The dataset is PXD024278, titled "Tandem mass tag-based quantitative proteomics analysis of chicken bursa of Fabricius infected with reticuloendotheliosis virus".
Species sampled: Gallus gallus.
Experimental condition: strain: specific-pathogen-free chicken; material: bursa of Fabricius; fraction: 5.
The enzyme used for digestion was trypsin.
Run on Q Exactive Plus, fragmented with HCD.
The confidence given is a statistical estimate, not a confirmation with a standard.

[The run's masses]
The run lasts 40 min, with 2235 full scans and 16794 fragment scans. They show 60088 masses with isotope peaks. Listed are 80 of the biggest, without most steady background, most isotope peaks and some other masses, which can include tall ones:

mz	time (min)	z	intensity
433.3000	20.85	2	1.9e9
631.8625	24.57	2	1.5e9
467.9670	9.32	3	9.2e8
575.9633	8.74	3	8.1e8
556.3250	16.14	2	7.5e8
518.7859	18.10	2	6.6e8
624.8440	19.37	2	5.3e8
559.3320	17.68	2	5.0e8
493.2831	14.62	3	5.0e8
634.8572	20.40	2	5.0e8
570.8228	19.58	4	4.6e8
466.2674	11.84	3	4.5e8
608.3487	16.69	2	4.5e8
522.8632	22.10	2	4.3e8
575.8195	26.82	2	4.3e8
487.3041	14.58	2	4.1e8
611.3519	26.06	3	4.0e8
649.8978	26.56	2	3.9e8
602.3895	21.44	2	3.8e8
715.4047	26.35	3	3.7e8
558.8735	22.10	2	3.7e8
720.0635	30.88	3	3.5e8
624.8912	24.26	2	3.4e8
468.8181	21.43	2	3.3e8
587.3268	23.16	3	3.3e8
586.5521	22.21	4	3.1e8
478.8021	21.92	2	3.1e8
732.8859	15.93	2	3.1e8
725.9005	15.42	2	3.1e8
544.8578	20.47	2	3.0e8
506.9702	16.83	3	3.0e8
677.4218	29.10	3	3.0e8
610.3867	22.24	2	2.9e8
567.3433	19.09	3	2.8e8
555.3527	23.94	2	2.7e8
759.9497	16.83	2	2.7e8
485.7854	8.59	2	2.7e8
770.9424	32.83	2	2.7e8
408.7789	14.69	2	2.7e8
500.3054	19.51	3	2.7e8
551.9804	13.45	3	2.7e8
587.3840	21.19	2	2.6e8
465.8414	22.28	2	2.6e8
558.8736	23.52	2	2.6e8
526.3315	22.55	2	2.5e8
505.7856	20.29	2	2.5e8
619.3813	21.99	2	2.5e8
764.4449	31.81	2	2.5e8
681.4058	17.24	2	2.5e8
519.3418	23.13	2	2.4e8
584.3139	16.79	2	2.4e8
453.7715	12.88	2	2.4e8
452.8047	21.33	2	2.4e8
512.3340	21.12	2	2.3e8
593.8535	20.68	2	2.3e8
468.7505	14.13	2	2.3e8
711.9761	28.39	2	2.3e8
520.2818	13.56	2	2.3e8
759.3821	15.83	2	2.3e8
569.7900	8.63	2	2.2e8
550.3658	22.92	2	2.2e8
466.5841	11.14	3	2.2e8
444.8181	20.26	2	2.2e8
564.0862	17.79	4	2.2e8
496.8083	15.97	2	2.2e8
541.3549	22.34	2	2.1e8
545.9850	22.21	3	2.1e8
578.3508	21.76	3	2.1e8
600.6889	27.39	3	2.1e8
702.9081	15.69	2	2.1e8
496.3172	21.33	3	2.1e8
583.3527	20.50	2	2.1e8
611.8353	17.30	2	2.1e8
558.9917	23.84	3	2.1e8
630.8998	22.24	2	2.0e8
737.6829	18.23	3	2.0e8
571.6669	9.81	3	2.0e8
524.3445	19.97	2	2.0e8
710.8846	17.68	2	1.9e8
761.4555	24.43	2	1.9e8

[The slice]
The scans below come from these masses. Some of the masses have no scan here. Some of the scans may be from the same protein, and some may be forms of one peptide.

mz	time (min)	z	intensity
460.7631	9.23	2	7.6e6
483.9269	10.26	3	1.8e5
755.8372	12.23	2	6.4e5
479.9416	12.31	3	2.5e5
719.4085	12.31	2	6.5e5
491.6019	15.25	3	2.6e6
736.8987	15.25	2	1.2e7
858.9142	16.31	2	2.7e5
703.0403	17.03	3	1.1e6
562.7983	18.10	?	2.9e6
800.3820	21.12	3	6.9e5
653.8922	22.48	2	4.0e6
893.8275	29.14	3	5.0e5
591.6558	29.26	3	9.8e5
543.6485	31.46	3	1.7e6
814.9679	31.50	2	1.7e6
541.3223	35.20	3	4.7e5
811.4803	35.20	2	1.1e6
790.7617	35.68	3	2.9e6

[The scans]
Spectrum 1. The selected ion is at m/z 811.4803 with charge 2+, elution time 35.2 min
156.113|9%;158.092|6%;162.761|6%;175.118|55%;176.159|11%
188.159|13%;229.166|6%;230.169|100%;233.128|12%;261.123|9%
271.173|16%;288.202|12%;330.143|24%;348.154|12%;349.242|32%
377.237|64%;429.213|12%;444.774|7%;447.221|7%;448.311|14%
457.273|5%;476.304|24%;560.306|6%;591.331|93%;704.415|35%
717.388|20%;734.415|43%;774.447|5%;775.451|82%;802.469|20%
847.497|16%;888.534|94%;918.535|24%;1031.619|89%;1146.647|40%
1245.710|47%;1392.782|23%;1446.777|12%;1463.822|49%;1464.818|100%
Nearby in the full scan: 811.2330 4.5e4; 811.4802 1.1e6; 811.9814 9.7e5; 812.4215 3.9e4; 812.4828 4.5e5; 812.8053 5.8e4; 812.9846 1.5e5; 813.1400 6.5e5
Assigned peaks: 158.092 y1-NH3 | 175.118 y1 | 230.169 intact tag | 233.128 internal-PY-CO | 261.123 internal-PY | 271.173 y2-NH3 | 288.202 y2 | 330.143 internal-PYS-H2O | 348.154 internal-PYS | 349.242 a1 | 377.237 b1 | 447.221 internal-PYSV | 448.311 a2 | 457.273 y4-NH3 | 476.304 b2 | 560.306 internal-PYSVI | 591.331 b3 | 704.415 b4 | 717.388 y6-NH3 | 734.415 y6 | 775.451 b5 | 802.469 precursor-H2O++ | 847.497 y7 | 888.534 b6 | 918.535 y8 | 1031.619 y9 | 1146.647 y10 | 1245.710 y11
Interpretation: (+229.16)-FVDLALPYSVIR
Confidence: 0.99
Could also be: nothing close

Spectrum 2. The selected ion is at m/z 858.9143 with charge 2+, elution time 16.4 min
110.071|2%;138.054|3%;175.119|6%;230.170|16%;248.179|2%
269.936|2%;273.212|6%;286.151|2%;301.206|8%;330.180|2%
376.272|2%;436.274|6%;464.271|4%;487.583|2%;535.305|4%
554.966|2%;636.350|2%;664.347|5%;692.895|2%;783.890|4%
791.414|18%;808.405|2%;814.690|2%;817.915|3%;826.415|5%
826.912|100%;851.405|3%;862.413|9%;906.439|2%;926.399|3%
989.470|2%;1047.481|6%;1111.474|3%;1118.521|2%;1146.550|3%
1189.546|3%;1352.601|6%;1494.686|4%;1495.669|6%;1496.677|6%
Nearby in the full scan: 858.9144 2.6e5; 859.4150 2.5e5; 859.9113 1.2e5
Assigned peaks: 175.119 y1 | 230.170 intact tag | 273.212 a1 | 301.206 b1 | 436.274 a2 | 464.271 b2 | 535.305 b3 | 636.350 a4 | 664.347 b4 | 791.414 y7 | 826.912 precursor-CH4SO++ | 862.413 b6-CH4SO | 906.439 y8 | 926.399 b6 | 989.470 y9-CH4SO | 1111.474 b8 | 1118.521 y10-CH4SO | 1146.550 b9-CH4SO | 1189.546 y11-CH4SO
Interpretation: (+229.16)-AYAEM(+15.99)DGQVFQGR
Confidence: 0.99
Could also be: nothing close

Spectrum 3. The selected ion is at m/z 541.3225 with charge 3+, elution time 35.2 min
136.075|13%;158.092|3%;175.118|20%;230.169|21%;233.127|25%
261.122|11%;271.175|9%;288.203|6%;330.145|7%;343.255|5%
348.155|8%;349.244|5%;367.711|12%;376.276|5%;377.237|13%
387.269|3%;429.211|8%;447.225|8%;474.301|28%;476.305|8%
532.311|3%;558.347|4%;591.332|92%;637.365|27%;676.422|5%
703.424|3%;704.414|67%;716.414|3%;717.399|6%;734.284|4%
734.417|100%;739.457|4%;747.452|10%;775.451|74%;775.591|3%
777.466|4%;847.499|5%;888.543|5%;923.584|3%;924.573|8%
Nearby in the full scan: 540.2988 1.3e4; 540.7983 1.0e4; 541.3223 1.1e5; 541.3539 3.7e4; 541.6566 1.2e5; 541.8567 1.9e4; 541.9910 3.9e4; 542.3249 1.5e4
Same neutral mass as scan 1, in a different charge state and at about the same time. Recurring here: that scan's b3, b4, b5, b6, y1, y2, y6 and y7.
Assigned peaks: 136.075 Imm-Y | 158.092 y1-NH3 | 175.118 y1 | 230.169 intact tag | 233.127 internal-PY-CO | 261.122 internal-PY | 271.175 y2-NH3 | 288.203 y2 | 330.145 internal-PYS-H2O | 348.155 internal-PYS | 349.244 a1 | 367.711 y6++ | 377.237 b1 | 387.269 y3 | 447.225 internal-PYSV | 474.301 y4 | 476.305 b2 | 591.332 b3 | 637.365 y5 | 676.422 a4 | 704.414 b4 | 734.417 y6 | 747.452 a5 | 775.451 b5 | 847.499 y7 | 888.543 b6
Interpretation: (+229.16)-FVDLALPYSVIR
Confidence: 0.99
Could also be: nothing close

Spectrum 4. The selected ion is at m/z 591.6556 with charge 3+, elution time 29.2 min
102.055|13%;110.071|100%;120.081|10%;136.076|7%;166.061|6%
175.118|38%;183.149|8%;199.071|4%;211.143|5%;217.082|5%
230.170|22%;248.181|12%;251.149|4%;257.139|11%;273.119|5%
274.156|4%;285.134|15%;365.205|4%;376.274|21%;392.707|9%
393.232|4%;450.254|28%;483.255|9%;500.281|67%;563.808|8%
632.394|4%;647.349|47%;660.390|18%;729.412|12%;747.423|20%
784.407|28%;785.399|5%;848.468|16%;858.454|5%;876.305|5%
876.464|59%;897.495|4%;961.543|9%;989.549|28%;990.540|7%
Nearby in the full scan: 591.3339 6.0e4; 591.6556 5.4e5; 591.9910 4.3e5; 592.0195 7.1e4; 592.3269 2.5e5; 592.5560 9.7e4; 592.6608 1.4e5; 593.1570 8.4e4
Assigned peaks: 102.055 Imm-E | 110.071 Imm-H | 120.081 Imm-F | 136.076 Imm-Y | 175.118 y1 | 183.149 internal-PL-CO | 199.071 internal-SE-H2O | 211.143 internal-PL | 217.082 internal-SE | 230.170 intact tag | 251.149 internal-IH | 257.139 internal-HF-CO | 273.119 y2-NH3 | 285.134 internal-HF | 392.707 y6++ | 393.232 b1 | 450.254 b2 | 483.255 y4-NH3 | 500.281 y4 | 563.808 b8++ | 632.394 a4 | 647.349 y5 | 660.390 b4 | 729.412 b5-H2O | 747.423 b5 | 784.407 y6 | 848.468 a6 | 858.454 b6-H2O | 876.464 b6 | 897.495 y7 | 989.549 b7
Interpretation: (+229.16)-YGPLSEIHFPIDR
Confidence: 0.99
Could also be: nothing close

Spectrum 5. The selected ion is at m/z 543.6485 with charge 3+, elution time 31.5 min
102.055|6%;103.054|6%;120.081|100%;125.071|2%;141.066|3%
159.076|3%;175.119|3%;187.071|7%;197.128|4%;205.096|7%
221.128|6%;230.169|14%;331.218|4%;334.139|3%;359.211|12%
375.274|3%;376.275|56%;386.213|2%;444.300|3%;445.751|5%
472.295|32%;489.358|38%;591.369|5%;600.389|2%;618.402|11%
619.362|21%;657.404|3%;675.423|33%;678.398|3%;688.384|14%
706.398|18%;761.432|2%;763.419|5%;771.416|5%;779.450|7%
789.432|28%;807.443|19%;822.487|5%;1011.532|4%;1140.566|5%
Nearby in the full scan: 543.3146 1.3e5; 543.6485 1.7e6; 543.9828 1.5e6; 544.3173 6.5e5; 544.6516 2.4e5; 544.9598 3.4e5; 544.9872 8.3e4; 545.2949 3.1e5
Assigned peaks: 102.055 Imm-E | 120.081 Imm-F | 159.076 internal-GE-CO | 187.071 internal-GE | 205.096 internal-FG | 230.169 intact tag | 331.218 a1 | 334.139 internal-FGE | 359.211 b1 | 376.275 y1 | 444.300 a2 | 472.295 b2 | 489.358 y2 | 591.369 a3 | 600.389 y3-H2O | 618.402 y3 | 619.362 b3 | 657.404 y4-H2O | 675.423 y4 | 678.398 a4 | 688.384 b4-H2O | 706.398 b4 | 779.450 a5 | 789.432 b5-H2O | 807.443 b5 | 822.487 y5 | 1011.532 b7 | 1140.566 b8
Interpretation: (+229.16)-ELFSTFGELK(+229.16)
Confidence: 0.99
Could also be: nothing close

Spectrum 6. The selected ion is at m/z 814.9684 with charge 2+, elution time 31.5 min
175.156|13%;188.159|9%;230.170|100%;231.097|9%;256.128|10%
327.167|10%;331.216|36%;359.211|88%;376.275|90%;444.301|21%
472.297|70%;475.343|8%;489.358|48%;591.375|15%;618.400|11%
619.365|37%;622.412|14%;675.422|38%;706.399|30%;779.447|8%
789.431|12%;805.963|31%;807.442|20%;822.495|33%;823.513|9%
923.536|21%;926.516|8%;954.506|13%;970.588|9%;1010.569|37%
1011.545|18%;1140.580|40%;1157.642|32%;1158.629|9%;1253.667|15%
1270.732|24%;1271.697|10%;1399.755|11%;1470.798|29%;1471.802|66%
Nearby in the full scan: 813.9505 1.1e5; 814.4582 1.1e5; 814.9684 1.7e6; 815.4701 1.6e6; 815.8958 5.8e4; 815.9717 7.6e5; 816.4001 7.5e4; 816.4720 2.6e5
Same neutral mass as scan 5, at another charge and at about the same time. The peaks in common include that scan's b5, b7, b8, y1, y2, y3, y4 and y5.
Assigned peaks: 230.170 intact tag | 331.216 a1 | 359.211 b1 | 376.275 y1 | 444.301 a2 | 472.297 b2 | 489.358 y2 | 591.375 a3 | 618.400 y3 | 619.365 b3 | 675.422 y4 | 706.399 b4 | 779.447 a5 | 789.431 b5-H2O | 805.963 precursor-H2O++ | 807.442 b5 | 822.495 y5 | 923.536 y6 | 926.516 a6 | 954.506 b6 | 1010.569 y7 | 1011.545 b7 | 1140.580 b8 | 1157.642 y8 | 1253.667 b9 | 1270.732 y9
Interpretation: (+229.16)-ELFSTFGELK(+229.16)
Confidence: 0.99
Could also be: nothing close

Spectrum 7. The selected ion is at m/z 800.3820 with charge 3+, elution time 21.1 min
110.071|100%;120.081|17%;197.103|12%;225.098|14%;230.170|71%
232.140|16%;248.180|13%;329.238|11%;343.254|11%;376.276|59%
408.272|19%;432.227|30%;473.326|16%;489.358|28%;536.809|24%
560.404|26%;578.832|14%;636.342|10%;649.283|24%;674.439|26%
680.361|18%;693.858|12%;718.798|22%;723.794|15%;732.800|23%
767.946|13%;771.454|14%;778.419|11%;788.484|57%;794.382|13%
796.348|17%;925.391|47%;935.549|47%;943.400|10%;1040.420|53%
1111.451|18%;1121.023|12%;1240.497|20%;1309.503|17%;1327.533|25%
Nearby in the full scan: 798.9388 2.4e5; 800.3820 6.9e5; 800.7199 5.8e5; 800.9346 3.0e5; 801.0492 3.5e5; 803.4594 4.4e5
Assigned peaks: 110.071 Imm-H | 120.081 Imm-F | 197.103 internal-SH-CO | 225.098 internal-SH | 230.170 intact tag | 376.276 y1 | 432.227 b2 | 489.358 y2 | 536.809 y7++ | 560.404 y3 | 636.342 y9-NH3++ | 649.283 b4 | 674.439 y4 | 680.361 y10++ | 723.794 b11-H2O++ | 732.800 b11++ | 771.454 y5-NH3 | 788.484 y5 | 794.382 precursor-H2O+++ | 796.348 b5 | 925.391 b6 | 935.549 y6 | 1040.420 b7 | 1111.451 b8 | 1240.497 b9 | 1309.503 b10-H2O | 1327.533 b10
Interpretation: (+229.16)-SDGC(+57.02)FEN(+0.98)AESHFNNALK(+229.16)
Confidence: 0.99
Could also be: nothing close

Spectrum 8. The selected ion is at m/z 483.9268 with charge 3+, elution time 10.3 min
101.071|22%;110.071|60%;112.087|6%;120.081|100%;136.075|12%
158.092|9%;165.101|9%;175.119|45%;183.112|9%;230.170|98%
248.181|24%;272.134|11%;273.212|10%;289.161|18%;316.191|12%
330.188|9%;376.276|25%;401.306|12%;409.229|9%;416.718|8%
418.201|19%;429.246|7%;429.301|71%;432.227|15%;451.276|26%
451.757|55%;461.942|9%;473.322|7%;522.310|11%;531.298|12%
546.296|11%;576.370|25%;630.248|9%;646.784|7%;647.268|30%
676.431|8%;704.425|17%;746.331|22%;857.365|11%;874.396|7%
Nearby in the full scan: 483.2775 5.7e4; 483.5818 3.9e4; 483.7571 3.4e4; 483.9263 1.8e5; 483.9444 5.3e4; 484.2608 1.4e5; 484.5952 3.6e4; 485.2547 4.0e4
Assigned peaks: 101.071 Imm-Q | 112.087 Imm-R-NH3 | 120.081 Imm-F | 158.092 y1-NH3 | 175.119 y1 | 230.170 intact tag | 272.134 y2-NH3 | 289.161 y2 | 401.306 a2 | 418.201 y3 | 429.301 b2 | 576.370 b3 | 630.248 y5-NH3 | 647.268 y5 | 676.431 a4 | 704.425 b4 | 746.331 y6 | 857.365 y7-NH3 | 874.396 y7
Interpretation: K(+229.16)AFQVNDENR
Confidence: 0.75
Could also be: (+229.16)-KAFQVNDENR 0.20
Positional isomers that this scan does not fully resolve.

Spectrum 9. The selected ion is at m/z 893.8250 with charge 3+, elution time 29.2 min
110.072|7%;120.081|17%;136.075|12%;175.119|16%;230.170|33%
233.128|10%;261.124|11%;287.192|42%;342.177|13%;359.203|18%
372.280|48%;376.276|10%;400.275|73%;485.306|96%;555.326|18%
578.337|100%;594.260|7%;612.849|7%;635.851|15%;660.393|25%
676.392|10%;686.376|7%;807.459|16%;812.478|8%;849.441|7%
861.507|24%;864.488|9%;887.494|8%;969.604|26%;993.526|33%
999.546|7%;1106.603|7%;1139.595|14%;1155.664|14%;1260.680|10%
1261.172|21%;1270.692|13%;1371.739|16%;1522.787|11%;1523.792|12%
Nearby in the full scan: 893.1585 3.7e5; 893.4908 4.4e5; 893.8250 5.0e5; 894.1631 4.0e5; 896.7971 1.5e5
Assigned peaks: 120.081 Imm-F | 136.075 Imm-Y | 175.119 y1 | 230.170 intact tag | 233.128 internal-PY-CO | 261.124 internal-PY | 287.192 b1 | 342.177 y3-NH3 | 359.203 y3 | 372.280 a2 | 400.275 b2 | 485.306 y7++ | 555.326 y5 | 578.337 y9++ | 594.260 internal-PYFGE | 635.851 y10++ | 660.393 b4 | 686.376 y11++ | 807.459 b5 | 864.488 b6 | 969.604 y7 | 993.526 b7 | 1106.603 b8 | 1139.595 y19++ | 1155.664 y9 | 1270.692 y10 | 1371.739 y11 | 1522.787 b12 | 1523.792 b12 isotope
Interpretation: (+229.16)-GIPYFGEITVTN(+0.98)ADGK(+229.16)PVPSR as its M+2 isotope
Confidence: 0.90
Could also be: nothing close

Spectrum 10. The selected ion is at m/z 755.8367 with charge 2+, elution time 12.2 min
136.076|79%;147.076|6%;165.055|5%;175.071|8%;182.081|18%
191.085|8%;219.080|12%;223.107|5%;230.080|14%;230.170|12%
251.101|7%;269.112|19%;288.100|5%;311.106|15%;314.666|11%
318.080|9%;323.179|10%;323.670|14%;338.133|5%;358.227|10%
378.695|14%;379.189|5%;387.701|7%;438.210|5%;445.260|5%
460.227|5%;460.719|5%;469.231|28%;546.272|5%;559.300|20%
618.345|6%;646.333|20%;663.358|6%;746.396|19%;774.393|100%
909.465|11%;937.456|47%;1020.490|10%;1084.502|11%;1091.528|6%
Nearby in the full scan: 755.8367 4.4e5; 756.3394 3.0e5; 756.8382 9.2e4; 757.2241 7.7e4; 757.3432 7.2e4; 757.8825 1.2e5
Assigned peaks: 136.076 Imm-Y | 147.076 internal-SS-CO | 175.071 internal-SS | 182.081 y1 | 191.085 internal-M(+15.99)A-CO | 219.080 internal-M(+15.99)A | 230.170 intact tag | 251.101 y2-H2O | 269.112 y2 | 311.106 internal-YM(+15.99) | 338.133 y3-H2O | 358.227 b1 | 445.260 b2 | 559.300 b3 | 646.333 b4 | 746.396 a5 | 774.393 b5 | 909.465 a6 | 937.456 b6 | 1020.490 b7-CH4SO | 1084.502 b7 | 1091.528 b8-CH4SO
Interpretation: (+229.16)-QSNSQYM(+15.99)ASSY
Confidence: 0.99
Could also be: nothing close

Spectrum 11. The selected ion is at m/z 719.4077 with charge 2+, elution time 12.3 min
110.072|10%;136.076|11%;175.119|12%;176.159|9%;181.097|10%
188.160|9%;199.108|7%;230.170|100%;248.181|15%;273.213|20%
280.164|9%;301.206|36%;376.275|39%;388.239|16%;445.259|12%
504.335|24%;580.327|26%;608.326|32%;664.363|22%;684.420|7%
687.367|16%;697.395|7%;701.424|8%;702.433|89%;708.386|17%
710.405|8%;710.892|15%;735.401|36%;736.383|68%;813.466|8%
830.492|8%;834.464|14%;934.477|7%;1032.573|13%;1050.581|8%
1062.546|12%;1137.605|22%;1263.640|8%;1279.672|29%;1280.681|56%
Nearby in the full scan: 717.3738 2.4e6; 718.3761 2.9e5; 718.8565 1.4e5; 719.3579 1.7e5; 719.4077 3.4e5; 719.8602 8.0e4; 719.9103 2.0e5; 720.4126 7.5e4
Assigned peaks: 136.076 Imm-Y | 181.097 internal-PT-H2O | 199.108 internal-PT | 230.170 intact tag | 273.213 a1 | 301.206 b1 | 376.275 y1 | 388.239 b2 | 445.259 b3 | 504.335 y2 | 580.327 a4 | 608.326 b4 | 684.420 y4-H2O | 702.433 y4 | 708.386 a5 | 710.405 precursor-H2O++ | 710.892 precursor-NH3++ | 736.383 b5 | 813.466 y5-NH3 | 830.492 y5 | 934.477 b7 | 1032.573 y7-H2O | 1050.581 y7 | 1062.546 b8 | 1137.605 y8
Interpretation: (+229.16)-ASGYQPTQK(+229.16)
Confidence: 0.99
Could also be: nothing close

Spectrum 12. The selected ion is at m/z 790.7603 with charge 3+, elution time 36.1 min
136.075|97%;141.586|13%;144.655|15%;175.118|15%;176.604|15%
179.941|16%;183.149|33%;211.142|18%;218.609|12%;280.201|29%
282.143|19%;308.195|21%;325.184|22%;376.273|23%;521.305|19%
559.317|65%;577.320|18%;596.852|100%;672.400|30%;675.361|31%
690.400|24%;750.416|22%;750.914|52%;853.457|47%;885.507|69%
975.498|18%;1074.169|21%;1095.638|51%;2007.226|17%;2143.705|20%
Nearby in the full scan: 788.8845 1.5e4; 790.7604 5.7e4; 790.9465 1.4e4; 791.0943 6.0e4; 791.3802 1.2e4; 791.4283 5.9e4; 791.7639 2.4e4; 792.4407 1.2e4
Assigned peaks: no assignments
Interpretation: no reliable match

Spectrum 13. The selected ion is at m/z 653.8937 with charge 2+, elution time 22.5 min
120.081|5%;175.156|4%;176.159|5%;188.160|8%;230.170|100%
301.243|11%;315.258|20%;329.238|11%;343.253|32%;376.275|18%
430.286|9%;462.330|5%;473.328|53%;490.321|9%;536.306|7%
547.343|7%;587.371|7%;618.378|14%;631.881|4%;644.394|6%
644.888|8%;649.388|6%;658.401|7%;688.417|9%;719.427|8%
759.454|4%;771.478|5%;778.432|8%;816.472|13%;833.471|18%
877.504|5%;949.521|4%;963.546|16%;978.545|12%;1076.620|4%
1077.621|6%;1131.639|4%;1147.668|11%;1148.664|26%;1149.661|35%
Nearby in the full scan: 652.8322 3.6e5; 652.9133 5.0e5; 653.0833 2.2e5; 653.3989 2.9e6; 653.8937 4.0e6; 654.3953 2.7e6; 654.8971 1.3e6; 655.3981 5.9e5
Assigned peaks: 230.170 intact tag | 301.243 a1 | 329.238 b1 | 376.275 y1 | 430.286 b2 | 536.306 y2 | 644.888 precursor-H2O++ | 649.388 y3 | 658.401 b4 | 771.478 b5 | 778.432 y4 | 877.504 y5 | 978.545 y6
Interpretation: (+229.16)-VTVELC(+57.02)K(+229.16)
Confidence: 0.99
Could also be: nothing close

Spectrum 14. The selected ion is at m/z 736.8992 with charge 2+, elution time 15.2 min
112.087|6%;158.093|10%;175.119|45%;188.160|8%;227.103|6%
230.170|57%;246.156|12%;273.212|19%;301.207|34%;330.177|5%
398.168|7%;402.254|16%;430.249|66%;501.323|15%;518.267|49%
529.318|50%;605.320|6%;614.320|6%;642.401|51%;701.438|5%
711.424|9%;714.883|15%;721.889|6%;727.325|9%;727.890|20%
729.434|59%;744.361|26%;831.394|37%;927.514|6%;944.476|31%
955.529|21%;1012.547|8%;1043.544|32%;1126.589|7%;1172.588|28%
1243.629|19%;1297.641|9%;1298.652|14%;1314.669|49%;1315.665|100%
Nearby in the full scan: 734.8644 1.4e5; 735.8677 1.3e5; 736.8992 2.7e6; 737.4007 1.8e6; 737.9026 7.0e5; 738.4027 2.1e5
Assigned peaks: 112.087 Imm-R-NH3 | 158.093 y1-NH3 | 175.119 y1 | 227.103 internal-PE | 230.170 intact tag | 246.156 y2 | 273.212 a1 | 301.207 b1 | 330.177 y3-NH3 | 398.168 internal-PEGN | 402.254 a2 | 430.249 b2 | 501.323 a3 | 518.267 y5 | 529.318 b3 | 642.401 b4 | 701.438 a5 | 711.424 b5-H2O | 727.890 precursor-H2O++ | 729.434 b5 | 744.361 y7 | 831.394 y8 | 944.476 y9 | 955.529 b7 | 1012.547 b8 | 1043.544 y10 | 1126.589 b9 | 1172.588 y11
Interpretation: (+229.16)-AEVLSPEGNTAR
Confidence: 0.99
Could also be: nothing close

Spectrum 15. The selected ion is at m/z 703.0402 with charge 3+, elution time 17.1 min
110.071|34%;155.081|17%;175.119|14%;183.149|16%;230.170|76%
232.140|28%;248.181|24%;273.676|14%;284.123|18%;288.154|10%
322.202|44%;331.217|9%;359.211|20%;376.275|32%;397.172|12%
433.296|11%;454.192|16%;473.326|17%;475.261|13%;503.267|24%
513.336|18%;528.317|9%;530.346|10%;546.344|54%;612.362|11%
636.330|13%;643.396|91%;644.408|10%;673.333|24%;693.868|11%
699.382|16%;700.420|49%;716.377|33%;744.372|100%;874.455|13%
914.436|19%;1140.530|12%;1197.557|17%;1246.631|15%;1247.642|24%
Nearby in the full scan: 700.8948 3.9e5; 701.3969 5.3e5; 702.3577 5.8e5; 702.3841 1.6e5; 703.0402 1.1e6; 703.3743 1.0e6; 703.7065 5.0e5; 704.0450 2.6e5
Assigned peaks: 155.081 internal-GP | 230.170 intact tag | 273.676 y3++ | 284.123 internal-GPE | 322.202 y4++ | 376.275 y1 | 397.172 internal-P(+15.99)GPE | 433.296 y2 | 454.192 internal-P(+15.99)GPEG | 503.267 b3 | 546.344 y3 | 643.396 y4 | 673.333 b5 | 700.420 y5 | 716.377 a6 | 744.372 b6 | 914.436 b8 | 1140.530 b10 | 1197.557 b11
Interpretation: (+229.16)-DGTP(+15.99)GAP(+15.99)GPEGPLGPP(+15.99)GK(+229.16)
Confidence: 0.75
Could also be: nothing close

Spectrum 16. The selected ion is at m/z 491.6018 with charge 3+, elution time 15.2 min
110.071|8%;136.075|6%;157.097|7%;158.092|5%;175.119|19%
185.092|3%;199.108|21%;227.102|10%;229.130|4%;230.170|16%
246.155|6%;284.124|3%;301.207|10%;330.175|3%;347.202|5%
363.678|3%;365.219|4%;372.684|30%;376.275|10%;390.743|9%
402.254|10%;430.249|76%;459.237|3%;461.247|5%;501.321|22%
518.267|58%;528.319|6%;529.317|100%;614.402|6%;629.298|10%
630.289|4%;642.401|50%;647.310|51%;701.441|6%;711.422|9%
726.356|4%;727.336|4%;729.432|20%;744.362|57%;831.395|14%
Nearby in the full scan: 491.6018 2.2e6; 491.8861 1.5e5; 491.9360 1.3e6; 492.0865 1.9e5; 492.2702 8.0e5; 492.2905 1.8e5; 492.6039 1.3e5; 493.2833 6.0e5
Same neutral mass as scan 14, at another charge and at about the same time. Shared peaks include that scan's b3, b4, b5, y1, y2, y5, y7 and y8.
Assigned peaks: 157.097 internal-SP-CO | 158.092 y1-NH3 | 175.119 y1 | 185.092 internal-SP | 199.108 internal-PE-CO | 227.102 internal-PE | 229.130 y2-NH3 | 230.170 intact tag | 246.155 y2 | 284.124 internal-PEG | 301.207 b1 | 330.175 y3-NH3 | 347.202 y3 | 363.678 y7-H2O++ | 372.684 y7++ | 402.254 a2 | 430.249 b2 | 461.247 y4 | 501.321 a3 | 518.267 y5 | 529.317 b3 | 614.402 a4 | 629.298 y6-H2O | 630.289 y6-NH3 | 642.401 b4 | 647.310 y6 | 701.441 a5 | 711.422 b5-H2O | 726.356 y7-H2O | 727.336 y7-NH3 | 729.432 b5 | 744.362 y7 | 831.395 y8
Interpretation: (+229.16)-AEVLSPEGNTAR
Confidence: 0.99
Could also be: nothing close

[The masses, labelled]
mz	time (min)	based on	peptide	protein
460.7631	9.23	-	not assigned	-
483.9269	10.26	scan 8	K(+229.16)AFQVNDENR (site uncertain)	OVSTL
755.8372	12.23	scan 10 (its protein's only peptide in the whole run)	(+229.16)-QSNSQYM(+15.99)ASSY	Ig lambda chain C region (P20763) (rests on one peptide)
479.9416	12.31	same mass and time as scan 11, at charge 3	(+229.16)-ASGYQPTQK(+229.16)	HDGF
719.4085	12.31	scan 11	(+229.16)-ASGYQPTQK(+229.16)	HDGF
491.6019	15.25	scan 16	(+229.16)-AEVLSPEGNTAR	OVSTL
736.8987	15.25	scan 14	(+229.16)-AEVLSPEGNTAR	OVSTL
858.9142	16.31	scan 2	(+229.16)-AYAEM(+15.99)DGQVFQGR	RBM19
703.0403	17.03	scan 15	(+229.16)-DGTP(+15.99)GAP(+15.99)GPEGPLGPP(+15.99)GK(+229.16) (uncertain)	COL18A1, if the peptide is right
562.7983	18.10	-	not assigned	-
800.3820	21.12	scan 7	(+229.16)-SDGC(+57.02)FEN(+0.98)AESHFNNALK(+229.16)	OVSTL
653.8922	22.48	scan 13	(+229.16)-VTVELC(+57.02)K(+229.16)	RBM19
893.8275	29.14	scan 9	(+229.16)-GIPYFGEITVTN(+0.98)ADGK(+229.16)PVPSR as its M+2 isotope	OVSTL
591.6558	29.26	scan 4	(+229.16)-YGPLSEIHFPIDR	RBM19
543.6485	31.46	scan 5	(+229.16)-ELFSTFGELK(+229.16)	RBM19
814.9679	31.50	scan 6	(+229.16)-ELFSTFGELK(+229.16)	RBM19
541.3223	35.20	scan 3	(+229.16)-FVDLALPYSVIR	OVSTL
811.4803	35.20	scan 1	(+229.16)-FVDLALPYSVIR	OVSTL
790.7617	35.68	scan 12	not assigned	-

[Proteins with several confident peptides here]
- Scans 1, 3, 7, 8, 9, 14 and 16: 5 peptides of Ovostatin (OVSTL, A0A8V0ZTX8). These scans cover residues 389-409, 822-833, 865-876, 1103-1119 and 1308-1317 of its 1492 residues.
- Scans 2, 4, 5, 6 and 13: 4 peptides of Probable RNA-binding protein 19 (RBM19, A0A8V0X7Q9). These scans cover residues 72-78, 437-449, 471-483 and 848-857 of its 956 residues.